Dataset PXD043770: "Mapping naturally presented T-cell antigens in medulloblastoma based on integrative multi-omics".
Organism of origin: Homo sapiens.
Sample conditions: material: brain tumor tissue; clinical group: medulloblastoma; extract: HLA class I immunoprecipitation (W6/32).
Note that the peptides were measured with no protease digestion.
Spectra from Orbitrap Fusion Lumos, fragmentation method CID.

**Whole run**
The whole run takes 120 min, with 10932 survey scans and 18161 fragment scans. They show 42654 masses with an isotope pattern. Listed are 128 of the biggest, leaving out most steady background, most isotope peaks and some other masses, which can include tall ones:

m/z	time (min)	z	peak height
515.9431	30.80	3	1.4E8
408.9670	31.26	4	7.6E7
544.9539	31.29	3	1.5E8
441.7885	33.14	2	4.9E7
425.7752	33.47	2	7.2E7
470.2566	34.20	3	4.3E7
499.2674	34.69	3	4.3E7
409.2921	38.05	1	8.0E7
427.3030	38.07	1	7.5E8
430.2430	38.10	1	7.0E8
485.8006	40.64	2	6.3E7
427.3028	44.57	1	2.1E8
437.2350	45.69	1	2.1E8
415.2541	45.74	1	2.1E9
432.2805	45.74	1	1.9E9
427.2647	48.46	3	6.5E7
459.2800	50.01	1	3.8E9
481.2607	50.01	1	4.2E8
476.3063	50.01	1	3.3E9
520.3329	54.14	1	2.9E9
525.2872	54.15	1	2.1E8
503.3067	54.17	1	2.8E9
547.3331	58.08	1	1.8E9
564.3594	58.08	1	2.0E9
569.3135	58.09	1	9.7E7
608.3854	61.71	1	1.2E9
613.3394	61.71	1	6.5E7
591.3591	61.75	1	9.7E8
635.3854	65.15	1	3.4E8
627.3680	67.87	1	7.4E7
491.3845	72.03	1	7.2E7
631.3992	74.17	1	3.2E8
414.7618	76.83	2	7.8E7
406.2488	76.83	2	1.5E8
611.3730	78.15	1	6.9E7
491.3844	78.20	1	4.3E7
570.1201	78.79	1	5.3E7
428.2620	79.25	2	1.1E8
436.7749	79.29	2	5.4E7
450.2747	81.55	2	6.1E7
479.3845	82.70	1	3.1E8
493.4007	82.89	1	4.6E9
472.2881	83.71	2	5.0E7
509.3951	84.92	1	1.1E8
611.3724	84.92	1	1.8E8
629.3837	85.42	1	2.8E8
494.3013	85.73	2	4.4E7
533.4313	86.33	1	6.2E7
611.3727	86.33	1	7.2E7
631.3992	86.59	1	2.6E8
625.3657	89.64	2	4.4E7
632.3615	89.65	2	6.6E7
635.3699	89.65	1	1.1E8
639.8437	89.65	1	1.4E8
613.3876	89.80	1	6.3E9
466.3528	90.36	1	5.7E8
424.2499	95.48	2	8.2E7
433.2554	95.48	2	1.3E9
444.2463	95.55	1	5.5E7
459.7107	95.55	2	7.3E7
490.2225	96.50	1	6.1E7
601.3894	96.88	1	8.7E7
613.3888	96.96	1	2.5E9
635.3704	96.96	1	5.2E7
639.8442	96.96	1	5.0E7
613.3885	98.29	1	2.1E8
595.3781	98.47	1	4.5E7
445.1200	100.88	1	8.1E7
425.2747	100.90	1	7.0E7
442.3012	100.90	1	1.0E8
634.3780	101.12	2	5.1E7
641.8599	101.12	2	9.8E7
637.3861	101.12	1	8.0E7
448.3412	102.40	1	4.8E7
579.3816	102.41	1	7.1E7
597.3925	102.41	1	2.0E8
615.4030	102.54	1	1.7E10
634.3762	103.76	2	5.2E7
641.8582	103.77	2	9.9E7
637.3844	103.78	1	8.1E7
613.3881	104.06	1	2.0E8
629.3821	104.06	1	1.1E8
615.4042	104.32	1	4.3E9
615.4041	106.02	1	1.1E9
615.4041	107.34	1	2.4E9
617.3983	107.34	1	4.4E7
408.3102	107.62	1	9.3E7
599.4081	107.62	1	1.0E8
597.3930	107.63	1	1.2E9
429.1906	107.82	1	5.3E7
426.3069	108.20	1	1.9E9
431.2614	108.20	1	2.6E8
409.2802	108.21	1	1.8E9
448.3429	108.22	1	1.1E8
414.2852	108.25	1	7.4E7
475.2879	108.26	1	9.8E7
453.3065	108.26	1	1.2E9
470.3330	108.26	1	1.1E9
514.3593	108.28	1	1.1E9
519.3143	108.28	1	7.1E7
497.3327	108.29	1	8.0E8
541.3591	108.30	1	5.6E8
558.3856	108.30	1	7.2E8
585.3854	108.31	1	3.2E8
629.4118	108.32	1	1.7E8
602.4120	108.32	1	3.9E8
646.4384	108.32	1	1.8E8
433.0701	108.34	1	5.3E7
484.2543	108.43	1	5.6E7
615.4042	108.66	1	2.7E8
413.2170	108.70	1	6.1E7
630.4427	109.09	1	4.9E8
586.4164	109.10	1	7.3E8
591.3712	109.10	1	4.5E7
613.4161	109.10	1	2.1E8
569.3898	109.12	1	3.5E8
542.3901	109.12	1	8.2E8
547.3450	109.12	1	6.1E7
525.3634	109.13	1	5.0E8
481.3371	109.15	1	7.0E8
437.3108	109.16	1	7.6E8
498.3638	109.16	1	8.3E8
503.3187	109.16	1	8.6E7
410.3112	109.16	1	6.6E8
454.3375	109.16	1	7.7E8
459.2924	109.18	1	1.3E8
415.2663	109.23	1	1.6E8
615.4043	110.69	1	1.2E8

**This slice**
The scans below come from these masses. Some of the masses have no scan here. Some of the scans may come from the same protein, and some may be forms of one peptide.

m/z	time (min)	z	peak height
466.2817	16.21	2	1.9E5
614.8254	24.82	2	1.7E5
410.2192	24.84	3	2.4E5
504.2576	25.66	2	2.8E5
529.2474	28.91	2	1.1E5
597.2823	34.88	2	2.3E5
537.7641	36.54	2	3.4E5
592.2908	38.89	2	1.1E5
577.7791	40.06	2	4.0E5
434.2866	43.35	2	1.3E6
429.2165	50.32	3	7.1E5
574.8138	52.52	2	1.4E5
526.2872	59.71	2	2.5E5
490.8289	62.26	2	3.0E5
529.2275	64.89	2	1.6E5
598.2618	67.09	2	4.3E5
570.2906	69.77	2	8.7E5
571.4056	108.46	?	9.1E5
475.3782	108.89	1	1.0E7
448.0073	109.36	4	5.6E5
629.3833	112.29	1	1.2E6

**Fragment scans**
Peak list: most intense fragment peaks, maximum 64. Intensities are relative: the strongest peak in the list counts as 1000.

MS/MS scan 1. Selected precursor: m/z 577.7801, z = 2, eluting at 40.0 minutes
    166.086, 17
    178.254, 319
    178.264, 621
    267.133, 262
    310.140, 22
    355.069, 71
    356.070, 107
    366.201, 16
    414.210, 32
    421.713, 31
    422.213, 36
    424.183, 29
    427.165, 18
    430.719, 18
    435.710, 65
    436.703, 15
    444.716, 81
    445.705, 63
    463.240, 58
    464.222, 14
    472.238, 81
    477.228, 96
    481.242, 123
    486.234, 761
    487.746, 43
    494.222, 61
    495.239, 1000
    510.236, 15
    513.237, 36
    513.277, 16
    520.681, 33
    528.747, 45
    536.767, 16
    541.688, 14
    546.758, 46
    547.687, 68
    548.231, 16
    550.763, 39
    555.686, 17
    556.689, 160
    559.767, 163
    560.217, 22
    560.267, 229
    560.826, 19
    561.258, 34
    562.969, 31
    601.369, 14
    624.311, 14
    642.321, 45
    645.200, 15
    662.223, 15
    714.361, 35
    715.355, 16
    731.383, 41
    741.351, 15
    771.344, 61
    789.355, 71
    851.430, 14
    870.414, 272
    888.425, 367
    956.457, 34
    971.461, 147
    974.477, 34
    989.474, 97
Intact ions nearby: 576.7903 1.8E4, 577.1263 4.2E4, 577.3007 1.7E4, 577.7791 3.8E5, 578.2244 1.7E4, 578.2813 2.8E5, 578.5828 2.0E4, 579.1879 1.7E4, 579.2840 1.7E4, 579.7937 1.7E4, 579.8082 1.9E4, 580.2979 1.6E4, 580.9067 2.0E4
Peak identities: 166.086 y1 | 267.133 y2 | 366.201 y3 | 414.210 b3 | 435.710 b7-H2O^2 | 444.716 b7^2 | 486.234 b8-H2O^2 | 495.239 b8^2 | 513.237 y4 | 513.277 b4 | 624.311 b5-H2O | 642.321 b5 | 741.351 y6 | 771.344 b6-H2O | 789.355 b6 | 870.414 b7-H2O | 888.425 b7 | 971.461 b8-H2O | 989.474 b8
Matches: {"EQRVEM(+15.99)VTF": "99%"}
From: Protein TAMALIN (TAMALIN, Q7Z6J2)

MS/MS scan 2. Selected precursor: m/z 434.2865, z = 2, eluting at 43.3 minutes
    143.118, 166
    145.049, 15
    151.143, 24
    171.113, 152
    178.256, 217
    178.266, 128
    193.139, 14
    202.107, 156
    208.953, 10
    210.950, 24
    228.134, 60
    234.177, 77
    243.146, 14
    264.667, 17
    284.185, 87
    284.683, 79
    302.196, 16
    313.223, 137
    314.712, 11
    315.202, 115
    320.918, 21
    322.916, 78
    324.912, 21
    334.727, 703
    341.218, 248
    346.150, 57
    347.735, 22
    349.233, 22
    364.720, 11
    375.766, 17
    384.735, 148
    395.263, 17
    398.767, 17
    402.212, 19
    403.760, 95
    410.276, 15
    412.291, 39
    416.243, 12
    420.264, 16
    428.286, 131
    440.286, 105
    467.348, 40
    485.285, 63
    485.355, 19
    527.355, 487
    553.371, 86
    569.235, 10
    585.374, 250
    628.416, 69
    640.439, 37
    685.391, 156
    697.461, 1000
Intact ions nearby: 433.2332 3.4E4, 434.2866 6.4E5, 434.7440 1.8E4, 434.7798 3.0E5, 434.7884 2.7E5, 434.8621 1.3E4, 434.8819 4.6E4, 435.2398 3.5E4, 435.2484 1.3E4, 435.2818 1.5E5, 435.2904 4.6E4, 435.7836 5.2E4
Peak identities: 143.118 a2 | 171.113 b2 | 228.134 b3 | 313.223 a4 | 315.202 y3 | 341.218 b4 | 349.233 y7^2 | 398.767 y8^2 | 410.276 y4-H2O | 412.291 a5 | 428.286 y4 | 440.286 b5 | 527.355 y5 | 553.371 b6 | 640.439 y6 | 697.461 y7
Matches: {"AVGLVLPAK": "99%"}
From: Short-chain dehydrogenase/reductase 3 (DHRS3, O75911)

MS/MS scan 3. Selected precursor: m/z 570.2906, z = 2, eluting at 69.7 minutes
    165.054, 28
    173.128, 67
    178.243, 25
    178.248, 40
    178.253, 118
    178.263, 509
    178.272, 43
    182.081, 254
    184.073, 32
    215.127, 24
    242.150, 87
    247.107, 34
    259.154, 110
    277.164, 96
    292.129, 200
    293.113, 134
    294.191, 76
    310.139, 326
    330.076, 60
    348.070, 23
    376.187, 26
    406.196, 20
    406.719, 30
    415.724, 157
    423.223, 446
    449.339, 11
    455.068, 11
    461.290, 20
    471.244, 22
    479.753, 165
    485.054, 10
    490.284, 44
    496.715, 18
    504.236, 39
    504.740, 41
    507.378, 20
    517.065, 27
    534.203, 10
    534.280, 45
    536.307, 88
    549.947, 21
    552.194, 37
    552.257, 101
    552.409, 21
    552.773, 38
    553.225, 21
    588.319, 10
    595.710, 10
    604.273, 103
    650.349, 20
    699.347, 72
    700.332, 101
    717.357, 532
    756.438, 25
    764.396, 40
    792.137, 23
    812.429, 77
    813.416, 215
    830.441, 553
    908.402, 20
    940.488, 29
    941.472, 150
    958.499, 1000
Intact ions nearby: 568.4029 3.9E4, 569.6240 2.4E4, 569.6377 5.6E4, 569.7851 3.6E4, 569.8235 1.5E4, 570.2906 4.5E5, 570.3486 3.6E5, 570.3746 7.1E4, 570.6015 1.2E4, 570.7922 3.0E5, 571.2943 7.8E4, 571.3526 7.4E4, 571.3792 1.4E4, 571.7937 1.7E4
Peak identities: 182.081 y1 | 242.150 IQ internal | 292.129 y2-H2O | 293.113 y2-NH3 | 310.139 y2 | 376.187 b3 | 406.196 y3-NH3 | 423.223 y3 | 536.307 y4 | 604.273 b5 | 650.349 y5 | 699.347 b6-H2O | 700.332 b6-NH3 | 717.357 b6 | 764.396 y6 | 812.429 b7-H2O | 813.416 b7-NH3 | 830.441 b7 | 940.488 b8-H2O | 941.472 b8-NH3 | 958.499 b8
Matches: {"EVFNNIIQY": "99%"}
From: Protein HID1 (HID1, Q8IV36)

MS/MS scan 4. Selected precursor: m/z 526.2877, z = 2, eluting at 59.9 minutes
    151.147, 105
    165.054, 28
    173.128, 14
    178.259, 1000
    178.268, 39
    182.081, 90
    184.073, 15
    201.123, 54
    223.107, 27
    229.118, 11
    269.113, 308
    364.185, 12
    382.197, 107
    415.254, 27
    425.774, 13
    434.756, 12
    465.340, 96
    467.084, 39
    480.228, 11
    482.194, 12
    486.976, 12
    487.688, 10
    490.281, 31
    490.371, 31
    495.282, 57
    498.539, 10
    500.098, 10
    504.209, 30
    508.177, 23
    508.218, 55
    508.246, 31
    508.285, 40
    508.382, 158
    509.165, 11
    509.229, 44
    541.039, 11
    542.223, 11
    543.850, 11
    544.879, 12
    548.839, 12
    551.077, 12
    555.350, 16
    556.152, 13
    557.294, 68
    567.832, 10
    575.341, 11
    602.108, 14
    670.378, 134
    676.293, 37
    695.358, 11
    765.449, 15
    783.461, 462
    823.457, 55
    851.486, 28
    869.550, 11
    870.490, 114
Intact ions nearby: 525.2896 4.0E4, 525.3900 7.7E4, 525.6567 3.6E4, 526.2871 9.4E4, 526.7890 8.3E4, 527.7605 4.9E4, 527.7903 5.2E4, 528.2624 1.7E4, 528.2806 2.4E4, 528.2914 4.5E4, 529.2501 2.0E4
Peak identities: 182.081 y1 | 201.123 a2 | 229.118 b2 | 269.113 y2 | 364.185 y3-H2O | 382.197 y3 | 495.282 y4 | 557.294 b5 | 670.378 b6 | 695.358 y6 | 765.449 b7-H2O | 783.461 b7 | 823.457 y7 | 870.490 b8
Matches: {"DLKEALISY": "99%"}
From: Sorting nexin-4 (SNX4, O95219)

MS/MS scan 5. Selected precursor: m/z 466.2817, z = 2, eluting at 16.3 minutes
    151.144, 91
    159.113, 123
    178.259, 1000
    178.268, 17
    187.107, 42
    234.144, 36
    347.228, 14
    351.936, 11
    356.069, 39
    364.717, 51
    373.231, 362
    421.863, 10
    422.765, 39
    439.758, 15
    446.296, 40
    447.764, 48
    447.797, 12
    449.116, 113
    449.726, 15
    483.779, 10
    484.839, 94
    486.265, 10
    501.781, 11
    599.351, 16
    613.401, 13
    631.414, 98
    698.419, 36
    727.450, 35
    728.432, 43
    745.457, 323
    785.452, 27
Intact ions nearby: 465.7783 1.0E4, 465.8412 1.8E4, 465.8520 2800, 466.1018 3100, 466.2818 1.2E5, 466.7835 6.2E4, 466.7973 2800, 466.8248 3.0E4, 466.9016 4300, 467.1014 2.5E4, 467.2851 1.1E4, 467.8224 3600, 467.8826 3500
Peak identities: 159.113 a2 | 187.107 b2 | 234.144 y2 | 347.228 y3 | 364.717 y7-NH3^2 | 373.231 y7^2 | 422.765 y8^2 | 446.296 y4 | 486.265 b5 | 613.401 y6-H2O | 631.414 y6 | 698.419 b7 | 727.450 y7-H2O | 728.432 y7-NH3 | 745.457 y7 | 785.452 b8
Matches: {"SVNGKVLSK": "99%"}
From: BOS complex subunit NOMO1 (NOMO1, Q15155) (or a close relative)

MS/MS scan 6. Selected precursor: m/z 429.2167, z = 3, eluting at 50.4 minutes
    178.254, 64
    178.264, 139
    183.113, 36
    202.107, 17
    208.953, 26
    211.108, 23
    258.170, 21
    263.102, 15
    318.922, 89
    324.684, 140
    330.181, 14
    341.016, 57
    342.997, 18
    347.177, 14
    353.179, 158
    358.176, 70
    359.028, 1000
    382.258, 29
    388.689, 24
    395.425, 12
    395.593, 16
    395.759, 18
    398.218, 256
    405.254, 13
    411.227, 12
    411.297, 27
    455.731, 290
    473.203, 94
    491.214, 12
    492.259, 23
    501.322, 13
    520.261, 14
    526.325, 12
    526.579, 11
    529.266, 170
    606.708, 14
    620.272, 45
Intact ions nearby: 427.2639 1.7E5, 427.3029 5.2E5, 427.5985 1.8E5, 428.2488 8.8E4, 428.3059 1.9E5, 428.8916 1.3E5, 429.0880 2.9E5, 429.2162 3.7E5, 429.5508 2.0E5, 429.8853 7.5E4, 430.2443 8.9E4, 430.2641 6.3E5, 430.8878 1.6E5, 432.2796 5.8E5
Peak identities: 211.108 b2-H2O | 324.684 y5^2 | 353.179 y8^3 | 358.176 b3-H2O | 388.689 b6-H2O^2 | 398.218 y6^2 | 455.731 y7^2 | 473.203 b4-H2O | 491.214 b4 | 492.259 y4 | 520.261 y8-H2O^2 | 529.266 y8^2 | 620.272 b5-H2O
Matches: {"EVFDFRGM(+15.99)RL": "99%"}
From: Nck-associated protein 1 (NCKAP1, Q9Y2A7)

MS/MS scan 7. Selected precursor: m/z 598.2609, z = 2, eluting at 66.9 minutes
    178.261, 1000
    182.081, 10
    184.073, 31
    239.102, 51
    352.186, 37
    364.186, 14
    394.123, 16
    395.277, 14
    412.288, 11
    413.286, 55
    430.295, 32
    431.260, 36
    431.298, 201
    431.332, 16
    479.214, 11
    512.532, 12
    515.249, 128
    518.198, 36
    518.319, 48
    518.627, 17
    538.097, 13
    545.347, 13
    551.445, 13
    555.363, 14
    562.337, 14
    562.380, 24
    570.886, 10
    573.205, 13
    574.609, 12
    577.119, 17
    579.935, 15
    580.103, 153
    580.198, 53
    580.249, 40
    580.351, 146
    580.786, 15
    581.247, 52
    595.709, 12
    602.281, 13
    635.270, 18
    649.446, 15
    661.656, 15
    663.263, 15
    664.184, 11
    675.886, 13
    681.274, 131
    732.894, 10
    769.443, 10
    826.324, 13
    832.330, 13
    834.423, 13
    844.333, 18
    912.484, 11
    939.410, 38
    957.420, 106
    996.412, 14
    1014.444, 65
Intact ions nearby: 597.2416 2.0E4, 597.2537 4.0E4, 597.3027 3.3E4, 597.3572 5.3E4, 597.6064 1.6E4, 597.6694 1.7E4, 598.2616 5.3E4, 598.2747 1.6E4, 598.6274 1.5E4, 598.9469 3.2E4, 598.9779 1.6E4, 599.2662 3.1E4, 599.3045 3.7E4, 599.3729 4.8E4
Peak identities: 182.081 y1 | 239.102 y2 | 352.186 y3 | 364.186 b3 | 394.123 YDD internal | 479.214 b4 | 515.249 y4 | 602.281 y5 | 663.263 b6-H2O | 681.274 b6 | 826.324 b7-H2O | 832.330 y7 | 844.333 b7 | 939.410 b8-H2O | 957.420 b8 | 1014.444 b9
Matches: {"SIYDDSYLGY": "99%"}
From: Integrin alpha-5 (ITGA5, P08648)

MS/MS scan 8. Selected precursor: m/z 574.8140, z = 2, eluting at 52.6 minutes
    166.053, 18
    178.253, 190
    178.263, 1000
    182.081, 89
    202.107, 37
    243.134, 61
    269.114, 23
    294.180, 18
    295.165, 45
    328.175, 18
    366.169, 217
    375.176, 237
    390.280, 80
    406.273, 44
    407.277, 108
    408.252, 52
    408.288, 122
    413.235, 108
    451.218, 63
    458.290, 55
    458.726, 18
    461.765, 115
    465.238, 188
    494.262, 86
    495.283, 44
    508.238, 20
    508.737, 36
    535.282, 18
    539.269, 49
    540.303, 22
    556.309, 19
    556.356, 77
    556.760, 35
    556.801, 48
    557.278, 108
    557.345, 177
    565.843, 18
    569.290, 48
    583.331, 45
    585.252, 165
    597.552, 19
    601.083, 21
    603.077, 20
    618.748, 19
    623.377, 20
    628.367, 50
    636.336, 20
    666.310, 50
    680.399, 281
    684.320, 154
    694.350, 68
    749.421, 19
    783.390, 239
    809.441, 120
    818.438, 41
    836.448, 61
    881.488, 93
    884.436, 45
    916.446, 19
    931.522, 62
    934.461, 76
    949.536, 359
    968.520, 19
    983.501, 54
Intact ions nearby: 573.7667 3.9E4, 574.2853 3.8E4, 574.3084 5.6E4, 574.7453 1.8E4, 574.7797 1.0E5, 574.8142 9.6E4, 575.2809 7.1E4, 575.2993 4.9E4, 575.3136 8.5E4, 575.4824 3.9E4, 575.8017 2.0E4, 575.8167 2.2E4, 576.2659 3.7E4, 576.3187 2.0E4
Peak identities: 182.081 y1 | 295.165 y2 | 451.218 b4-H2O | 461.765 y8^2 | 495.283 y4 | 508.238 b5-H2O | 623.377 y5 | 636.336 b6-H2O | 680.399 y6 | 749.421 b7-H2O | 809.441 y7 | 836.448 b8-H2O | 949.536 b9-H2O
Matches: {"EPIEGKLSLY": "99%"}
From: Intraflagellar transport protein 81 homolog (IFT81, Q8WYA0)
Probable second peptide in the scan: DVPDGTVVTVM(+15.99), 2+, precursor 574.78. Ions: 166.053 y1 | 366.169 y3 | 465.238 y4 | 585.252 b6 | 684.320 b7 | 783.390 b8 | 884.436 b9 | 934.461 y9 | 983.501 b10

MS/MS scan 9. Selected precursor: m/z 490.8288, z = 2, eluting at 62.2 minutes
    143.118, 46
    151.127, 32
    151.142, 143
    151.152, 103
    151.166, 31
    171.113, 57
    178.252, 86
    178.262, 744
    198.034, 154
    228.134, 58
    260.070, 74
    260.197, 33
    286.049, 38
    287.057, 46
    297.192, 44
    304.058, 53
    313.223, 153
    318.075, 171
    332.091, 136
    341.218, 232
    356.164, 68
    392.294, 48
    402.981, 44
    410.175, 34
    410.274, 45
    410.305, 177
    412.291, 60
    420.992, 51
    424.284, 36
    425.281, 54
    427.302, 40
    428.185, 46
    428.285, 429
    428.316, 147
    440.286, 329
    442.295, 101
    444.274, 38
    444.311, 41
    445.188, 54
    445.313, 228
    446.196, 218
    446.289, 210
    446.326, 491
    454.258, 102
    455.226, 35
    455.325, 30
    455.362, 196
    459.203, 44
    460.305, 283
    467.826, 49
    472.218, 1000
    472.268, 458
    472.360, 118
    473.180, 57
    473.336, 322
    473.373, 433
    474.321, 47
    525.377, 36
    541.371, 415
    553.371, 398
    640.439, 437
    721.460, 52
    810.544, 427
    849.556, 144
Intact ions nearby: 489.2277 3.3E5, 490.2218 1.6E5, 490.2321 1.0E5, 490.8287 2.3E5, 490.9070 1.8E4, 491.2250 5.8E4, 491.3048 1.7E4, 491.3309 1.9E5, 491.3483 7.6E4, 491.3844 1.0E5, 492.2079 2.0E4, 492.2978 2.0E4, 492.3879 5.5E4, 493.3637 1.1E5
Against scan 2, the neutral mass is about 113.08 Da heavier. The peaks in common include that scan's b2, b3, b4, b5 and b6. Shifted by that mass: scan 2's y3 to 428.285 (y4 here), y4 to 541.371 (y5 here), y5 to 640.439 (y6 here), y7 to 810.544 (y8 here).
Peak identities: 143.118 a2 | 171.113 b2 | 228.134 b3 | 260.197 y2 | 297.192 PAK internal | 313.223 y3-H2O | 341.218 b4 | 410.274 y4-H2O | 412.291 a5 | 425.281 b9^2 | 428.285 y4 | 440.286 b5 | 525.377 a6 | 541.371 y5 | 553.371 b6 | 640.439 y6 | 721.460 b8 | 810.544 y8 | 849.556 b9
Matches: {"AVGLVLPAKL": "99%"}
From: Short-chain dehydrogenase/reductase 3 (DHRS3, O75911)

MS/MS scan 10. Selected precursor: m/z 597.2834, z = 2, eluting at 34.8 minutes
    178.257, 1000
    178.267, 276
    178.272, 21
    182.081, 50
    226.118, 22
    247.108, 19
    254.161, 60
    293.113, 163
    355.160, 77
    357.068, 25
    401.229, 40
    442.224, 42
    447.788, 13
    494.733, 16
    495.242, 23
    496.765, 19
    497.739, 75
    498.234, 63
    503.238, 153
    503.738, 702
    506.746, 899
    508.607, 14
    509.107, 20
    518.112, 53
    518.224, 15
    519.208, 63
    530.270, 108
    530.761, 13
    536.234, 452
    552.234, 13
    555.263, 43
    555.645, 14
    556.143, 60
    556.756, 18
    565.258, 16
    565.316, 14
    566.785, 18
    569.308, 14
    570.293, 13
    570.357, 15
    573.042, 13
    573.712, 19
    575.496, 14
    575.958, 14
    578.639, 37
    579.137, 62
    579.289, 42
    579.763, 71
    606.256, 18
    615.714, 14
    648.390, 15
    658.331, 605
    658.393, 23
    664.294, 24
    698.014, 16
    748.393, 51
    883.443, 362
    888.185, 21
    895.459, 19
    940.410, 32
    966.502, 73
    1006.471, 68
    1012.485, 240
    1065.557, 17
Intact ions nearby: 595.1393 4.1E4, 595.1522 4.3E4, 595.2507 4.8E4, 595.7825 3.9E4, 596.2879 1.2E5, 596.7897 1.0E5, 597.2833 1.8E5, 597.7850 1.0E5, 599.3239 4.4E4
Peak identities: 182.081 y1 | 226.118 QP internal | 254.161 b2 | 293.113 y2-H2O | 355.160 EQP internal | 401.229 b3 | 442.224 b7^2 | 497.739 b8-H2O^2 | 498.234 b8-NH3^2 | 506.746 b8^2 | 518.224 y4-H2O | 519.208 y4-NH3 | 530.270 b4 | 536.234 y4 | 658.331 b5 | 664.294 y5 | 883.443 b7 | 940.410 y7 | 1012.485 b8
Matches: {"RPFEQPQEY": "99%"}
From: Intraflagellar transport protein 57 homolog (IFT57, Q9NWB7)

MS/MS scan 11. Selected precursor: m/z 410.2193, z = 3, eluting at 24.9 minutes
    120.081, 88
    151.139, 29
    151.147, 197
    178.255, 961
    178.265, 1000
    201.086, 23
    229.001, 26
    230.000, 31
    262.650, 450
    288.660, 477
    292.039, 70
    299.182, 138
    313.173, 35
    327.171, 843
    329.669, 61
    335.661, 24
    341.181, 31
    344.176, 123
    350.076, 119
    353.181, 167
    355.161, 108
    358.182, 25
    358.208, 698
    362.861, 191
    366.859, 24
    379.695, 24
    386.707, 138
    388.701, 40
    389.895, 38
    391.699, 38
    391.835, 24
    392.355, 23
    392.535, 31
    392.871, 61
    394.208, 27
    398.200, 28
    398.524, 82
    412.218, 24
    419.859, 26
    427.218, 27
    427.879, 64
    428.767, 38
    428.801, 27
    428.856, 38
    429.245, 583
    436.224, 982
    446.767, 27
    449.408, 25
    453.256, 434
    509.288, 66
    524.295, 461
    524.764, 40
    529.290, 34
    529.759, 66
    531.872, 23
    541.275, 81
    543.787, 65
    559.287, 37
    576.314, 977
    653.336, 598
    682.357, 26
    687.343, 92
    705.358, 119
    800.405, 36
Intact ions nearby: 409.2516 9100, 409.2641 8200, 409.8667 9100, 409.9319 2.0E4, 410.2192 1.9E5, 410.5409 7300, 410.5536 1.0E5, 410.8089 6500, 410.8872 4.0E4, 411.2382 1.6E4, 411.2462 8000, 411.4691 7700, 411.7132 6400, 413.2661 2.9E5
Peak identities: 120.081 immonium F | 201.086 AE internal | 262.650 b6^2 | 288.660 y5^2 | 299.182 b3 | 327.171 b7^2 | 341.181 y3-NH3 | 344.176 y6-H2O^2 | 353.181 y6^2 | 355.161 PGAE internal | 358.208 y3 | 379.695 y7-H2O^2 | 388.701 y7^2 | 391.699 b8-H2O^2 | 412.218 y4-NH3 | 427.218 b9-H2O^2 | 429.245 y4 | 436.224 b9^2 | 453.256 b5 | 524.295 b6 | 559.287 y5-NH3 | 576.314 y5 | 653.336 b7 | 687.343 y6-H2O | 705.358 y6 | 800.405 b8
Matches: {"RAAPGAEFAPNK": "99%"}
From: Non-POU domain-containing octamer-binding protein (NONO, Q15233)

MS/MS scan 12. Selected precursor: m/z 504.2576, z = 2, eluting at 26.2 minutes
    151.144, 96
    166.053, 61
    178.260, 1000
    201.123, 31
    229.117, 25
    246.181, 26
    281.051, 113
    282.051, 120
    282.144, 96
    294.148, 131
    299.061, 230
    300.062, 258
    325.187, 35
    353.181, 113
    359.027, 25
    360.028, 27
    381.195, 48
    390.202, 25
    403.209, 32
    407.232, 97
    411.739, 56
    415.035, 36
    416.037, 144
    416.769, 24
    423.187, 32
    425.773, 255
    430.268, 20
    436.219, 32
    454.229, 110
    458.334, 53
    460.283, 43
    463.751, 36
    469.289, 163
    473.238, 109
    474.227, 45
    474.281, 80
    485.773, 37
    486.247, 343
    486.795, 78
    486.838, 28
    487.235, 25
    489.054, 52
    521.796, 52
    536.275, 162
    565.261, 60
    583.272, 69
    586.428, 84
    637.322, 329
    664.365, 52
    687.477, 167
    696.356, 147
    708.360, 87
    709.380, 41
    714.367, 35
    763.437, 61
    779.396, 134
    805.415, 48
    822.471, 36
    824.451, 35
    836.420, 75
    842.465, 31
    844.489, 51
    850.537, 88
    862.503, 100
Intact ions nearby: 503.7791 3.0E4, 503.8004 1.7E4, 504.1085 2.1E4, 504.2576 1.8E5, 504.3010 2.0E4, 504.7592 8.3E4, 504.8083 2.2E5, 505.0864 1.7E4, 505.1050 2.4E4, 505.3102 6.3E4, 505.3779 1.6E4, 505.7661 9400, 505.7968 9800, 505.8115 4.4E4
Peak identities: 166.053 y1 | 201.123 a2 | 229.117 b2 | 282.144 b3-H2O | 294.148 y2 | 353.181 b4-H2O | 381.195 y7-H2O^2 | 390.202 y7^2 | 407.232 y3 | 454.229 b5-H2O | 536.275 y4 | 583.272 b6-H2O | 637.322 y5 | 696.356 b7-H2O | 708.360 y6 | 714.367 b7 | 779.396 y7 | 824.451 b8-H2O | 842.465 b8
Matches: {"EVAATEIKM(+15.99)": "99%"}
From: Heterogeneous nuclear ribonucleoprotein M (HNRNPM, P52272)
Probable second peptide in the scan: ASYTKIVVK, 2+, precursor 504.81. Ions: 246.181 y2 | 423.187 b4 | 458.334 y4 | 586.428 y5 | 664.365 b6 | 687.477 y6 | 763.437 b7 | 850.537 y7 | 862.503 b8

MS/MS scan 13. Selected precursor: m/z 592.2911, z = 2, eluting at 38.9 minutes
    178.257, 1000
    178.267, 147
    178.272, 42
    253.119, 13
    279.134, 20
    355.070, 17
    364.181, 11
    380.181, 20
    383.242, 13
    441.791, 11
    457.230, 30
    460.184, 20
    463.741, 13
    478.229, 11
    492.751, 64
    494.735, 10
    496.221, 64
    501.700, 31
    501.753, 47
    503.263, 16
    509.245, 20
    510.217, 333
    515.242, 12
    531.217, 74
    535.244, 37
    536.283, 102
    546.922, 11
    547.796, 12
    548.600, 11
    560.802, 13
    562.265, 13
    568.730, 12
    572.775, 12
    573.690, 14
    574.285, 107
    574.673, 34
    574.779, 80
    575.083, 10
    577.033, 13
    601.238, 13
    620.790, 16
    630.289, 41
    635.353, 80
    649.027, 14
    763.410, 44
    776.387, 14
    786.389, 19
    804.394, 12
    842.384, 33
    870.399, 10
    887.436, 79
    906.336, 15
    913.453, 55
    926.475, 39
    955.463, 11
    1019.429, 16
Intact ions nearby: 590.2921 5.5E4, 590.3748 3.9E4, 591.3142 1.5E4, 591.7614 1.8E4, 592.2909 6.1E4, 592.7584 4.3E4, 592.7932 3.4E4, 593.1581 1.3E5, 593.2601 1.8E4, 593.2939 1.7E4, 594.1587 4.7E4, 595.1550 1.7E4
Peak identities: 279.134 y2 | 380.181 y3 | 460.184 b4-H2O | 463.741 y8^2 | 492.751 b9-H2O^2 | 501.753 b9^2 | 531.217 b5-H2O | 536.283 y4 | 630.289 b6-H2O | 635.353 y5 | 763.410 y7 | 786.389 b7-H2O | 804.394 b7 | 887.436 b8-H2O | 926.475 y8
Matches: {"EQYGAVRTPY": "99%"}
From: RNA-binding protein 4B (RBM4B, Q9BQ04) (or a close relative)

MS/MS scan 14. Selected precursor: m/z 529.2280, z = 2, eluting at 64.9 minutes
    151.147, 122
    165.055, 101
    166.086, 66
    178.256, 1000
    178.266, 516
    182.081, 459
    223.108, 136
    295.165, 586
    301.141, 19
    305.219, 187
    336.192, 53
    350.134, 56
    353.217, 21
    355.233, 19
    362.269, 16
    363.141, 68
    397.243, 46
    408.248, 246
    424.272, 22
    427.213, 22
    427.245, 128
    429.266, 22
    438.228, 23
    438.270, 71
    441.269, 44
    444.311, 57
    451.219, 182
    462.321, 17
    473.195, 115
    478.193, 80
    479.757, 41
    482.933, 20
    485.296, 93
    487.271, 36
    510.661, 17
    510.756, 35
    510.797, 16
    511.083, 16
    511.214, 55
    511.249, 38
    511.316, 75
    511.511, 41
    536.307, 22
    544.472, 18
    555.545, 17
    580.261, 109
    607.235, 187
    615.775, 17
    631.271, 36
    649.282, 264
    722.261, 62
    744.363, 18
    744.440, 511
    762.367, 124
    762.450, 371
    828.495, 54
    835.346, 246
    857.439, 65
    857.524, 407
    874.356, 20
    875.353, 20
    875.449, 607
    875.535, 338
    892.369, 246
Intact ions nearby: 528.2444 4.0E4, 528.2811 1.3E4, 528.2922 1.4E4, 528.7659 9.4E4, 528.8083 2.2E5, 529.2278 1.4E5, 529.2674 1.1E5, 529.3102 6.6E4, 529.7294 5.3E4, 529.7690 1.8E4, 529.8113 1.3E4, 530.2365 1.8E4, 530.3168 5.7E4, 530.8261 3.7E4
Peak identities: 166.086 y1 | 223.108 y2 | 336.192 y3 | 350.134 b3 | 451.219 y4 | 478.193 b4 | 580.261 y5 | 607.235 b5 | 722.261 b6 | 835.346 b7 | 874.356 b8-H2O | 875.353 b8-H2O M+1 | 892.369 b8
Matches: {"DAYQEDLGF": "99%"}
From: U4/U6 small nuclear ribonucleoprotein Prp31 (PRPF31, Q8WWY3)
Probable second peptide in the scan: EVAVHLILY, 2+, precursor 528.81. Ions: 182.081 y1 | 295.165 y2 | 408.248 y3 | 762.450 b7 | 828.495 y7 | 875.535 b8

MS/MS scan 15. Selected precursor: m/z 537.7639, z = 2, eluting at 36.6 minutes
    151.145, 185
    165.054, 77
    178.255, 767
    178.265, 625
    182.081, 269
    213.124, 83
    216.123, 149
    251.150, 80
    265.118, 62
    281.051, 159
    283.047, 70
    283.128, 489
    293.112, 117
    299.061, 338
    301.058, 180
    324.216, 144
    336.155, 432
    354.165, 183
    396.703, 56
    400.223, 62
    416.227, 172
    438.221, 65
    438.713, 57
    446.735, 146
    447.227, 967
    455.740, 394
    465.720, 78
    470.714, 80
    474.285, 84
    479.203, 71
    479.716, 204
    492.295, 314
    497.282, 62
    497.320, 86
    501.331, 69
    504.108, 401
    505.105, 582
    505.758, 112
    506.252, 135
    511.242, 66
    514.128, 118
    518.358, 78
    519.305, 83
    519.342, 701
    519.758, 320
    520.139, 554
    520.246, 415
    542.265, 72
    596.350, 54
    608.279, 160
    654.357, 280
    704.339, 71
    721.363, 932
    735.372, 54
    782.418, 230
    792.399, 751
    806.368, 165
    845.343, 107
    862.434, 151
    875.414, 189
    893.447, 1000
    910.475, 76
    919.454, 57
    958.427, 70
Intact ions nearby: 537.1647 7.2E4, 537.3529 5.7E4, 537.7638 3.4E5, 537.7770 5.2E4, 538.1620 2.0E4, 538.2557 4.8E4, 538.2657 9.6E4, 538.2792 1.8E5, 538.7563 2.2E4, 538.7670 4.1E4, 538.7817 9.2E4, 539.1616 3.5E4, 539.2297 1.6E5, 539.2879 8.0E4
Peak identities: 182.081 y1 | 251.150 b2 | 265.118 y2-H2O | 283.128 y2 | 336.155 y3-H2O | 354.165 y3 | 396.703 b7^2 | 438.221 b8-H2O^2 | 438.713 b8-NH3^2 | 447.227 b8^2 | 608.279 b5 | 704.339 b6-NH3 | 721.363 b6 | 792.399 b7 | 806.368 y7-H2O | 893.447 b8 | 919.454 y8-H2O
Matches: {"HLNENIATY": "99%"}
From: Hephaestin (HEPH, Q9BQS7)

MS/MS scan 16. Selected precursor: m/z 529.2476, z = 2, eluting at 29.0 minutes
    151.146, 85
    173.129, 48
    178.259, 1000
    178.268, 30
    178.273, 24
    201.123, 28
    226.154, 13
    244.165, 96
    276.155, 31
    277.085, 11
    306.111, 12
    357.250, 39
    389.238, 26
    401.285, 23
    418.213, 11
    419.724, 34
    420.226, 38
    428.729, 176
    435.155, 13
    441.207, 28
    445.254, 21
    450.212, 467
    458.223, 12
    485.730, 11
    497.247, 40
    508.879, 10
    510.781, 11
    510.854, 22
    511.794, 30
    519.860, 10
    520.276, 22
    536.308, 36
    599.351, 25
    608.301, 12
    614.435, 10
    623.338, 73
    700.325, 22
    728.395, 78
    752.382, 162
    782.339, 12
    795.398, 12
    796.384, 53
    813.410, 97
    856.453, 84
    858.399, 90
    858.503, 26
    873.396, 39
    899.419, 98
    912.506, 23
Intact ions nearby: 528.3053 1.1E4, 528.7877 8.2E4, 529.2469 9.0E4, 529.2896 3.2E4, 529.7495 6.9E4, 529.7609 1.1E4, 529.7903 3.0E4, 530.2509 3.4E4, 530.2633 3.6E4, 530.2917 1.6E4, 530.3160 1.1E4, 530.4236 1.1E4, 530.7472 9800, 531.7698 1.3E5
Peak identities: 276.155 y2 | 306.111 b3 | 389.238 y3 | 418.213 y7-CH4SO^2 | 435.155 b4 | 441.207 y7-H2O^2 | 450.212 y7^2 | 485.730 y8^2 | 497.247 precursor-CH4SO^2 | 536.308 y4 | 623.338 y5 | 752.382 y6 | 782.339 b7 | 899.419 y7
Matches: {"SAM(+15.99)ESFIEK": "99%"}
From: Sorting nexin-19 (SNX19, Q92543)

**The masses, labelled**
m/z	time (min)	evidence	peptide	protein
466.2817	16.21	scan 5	SVNGKVLSK	NOMO1 (or a close relative)
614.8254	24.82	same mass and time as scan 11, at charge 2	RAAPGAEFAPNK	NONO
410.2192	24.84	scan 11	RAAPGAEFAPNK	NONO
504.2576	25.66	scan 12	EVAATEIKM(+15.99)	HNRNPM
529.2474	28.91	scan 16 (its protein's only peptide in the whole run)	SAM(+15.99)ESFIEK	SNX19 (rests on one peptide)
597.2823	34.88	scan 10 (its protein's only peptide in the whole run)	RPFEQPQEY	IFT57 (rests on one peptide)
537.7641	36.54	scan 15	HLNENIATY	HEPH
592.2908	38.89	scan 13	EQYGAVRTPY	RBM4B (or a close relative)
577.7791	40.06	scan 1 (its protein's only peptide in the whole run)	EQRVEM(+15.99)VTF	TAMALIN (rests on one peptide)
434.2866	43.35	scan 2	AVGLVLPAK	DHRS3
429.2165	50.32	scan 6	EVFDFRGM(+15.99)RL	NCKAP1
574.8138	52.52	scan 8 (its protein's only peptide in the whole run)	EPIEGKLSLY	IFT81 (rests on one peptide)
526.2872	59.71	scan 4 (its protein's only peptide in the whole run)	DLKEALISY	SNX4 (rests on one peptide)
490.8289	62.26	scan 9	AVGLVLPAKL	DHRS3
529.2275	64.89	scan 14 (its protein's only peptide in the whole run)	DAYQEDLGF	PRPF31 (rests on one peptide)
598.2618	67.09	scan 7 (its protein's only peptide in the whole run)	SIYDDSYLGY	ITGA5 (rests on one peptide)
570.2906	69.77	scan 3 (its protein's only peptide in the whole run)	EVFNNIIQY	HID1 (rests on one peptide)
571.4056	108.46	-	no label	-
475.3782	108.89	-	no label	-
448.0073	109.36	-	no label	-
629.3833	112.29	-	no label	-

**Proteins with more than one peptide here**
- Scans 2 and 9: 2 peptides of Short-chain dehydrogenase/reductase 3 (DHRS3, O75911). These scans cover residues 24-33 of its 302 residues.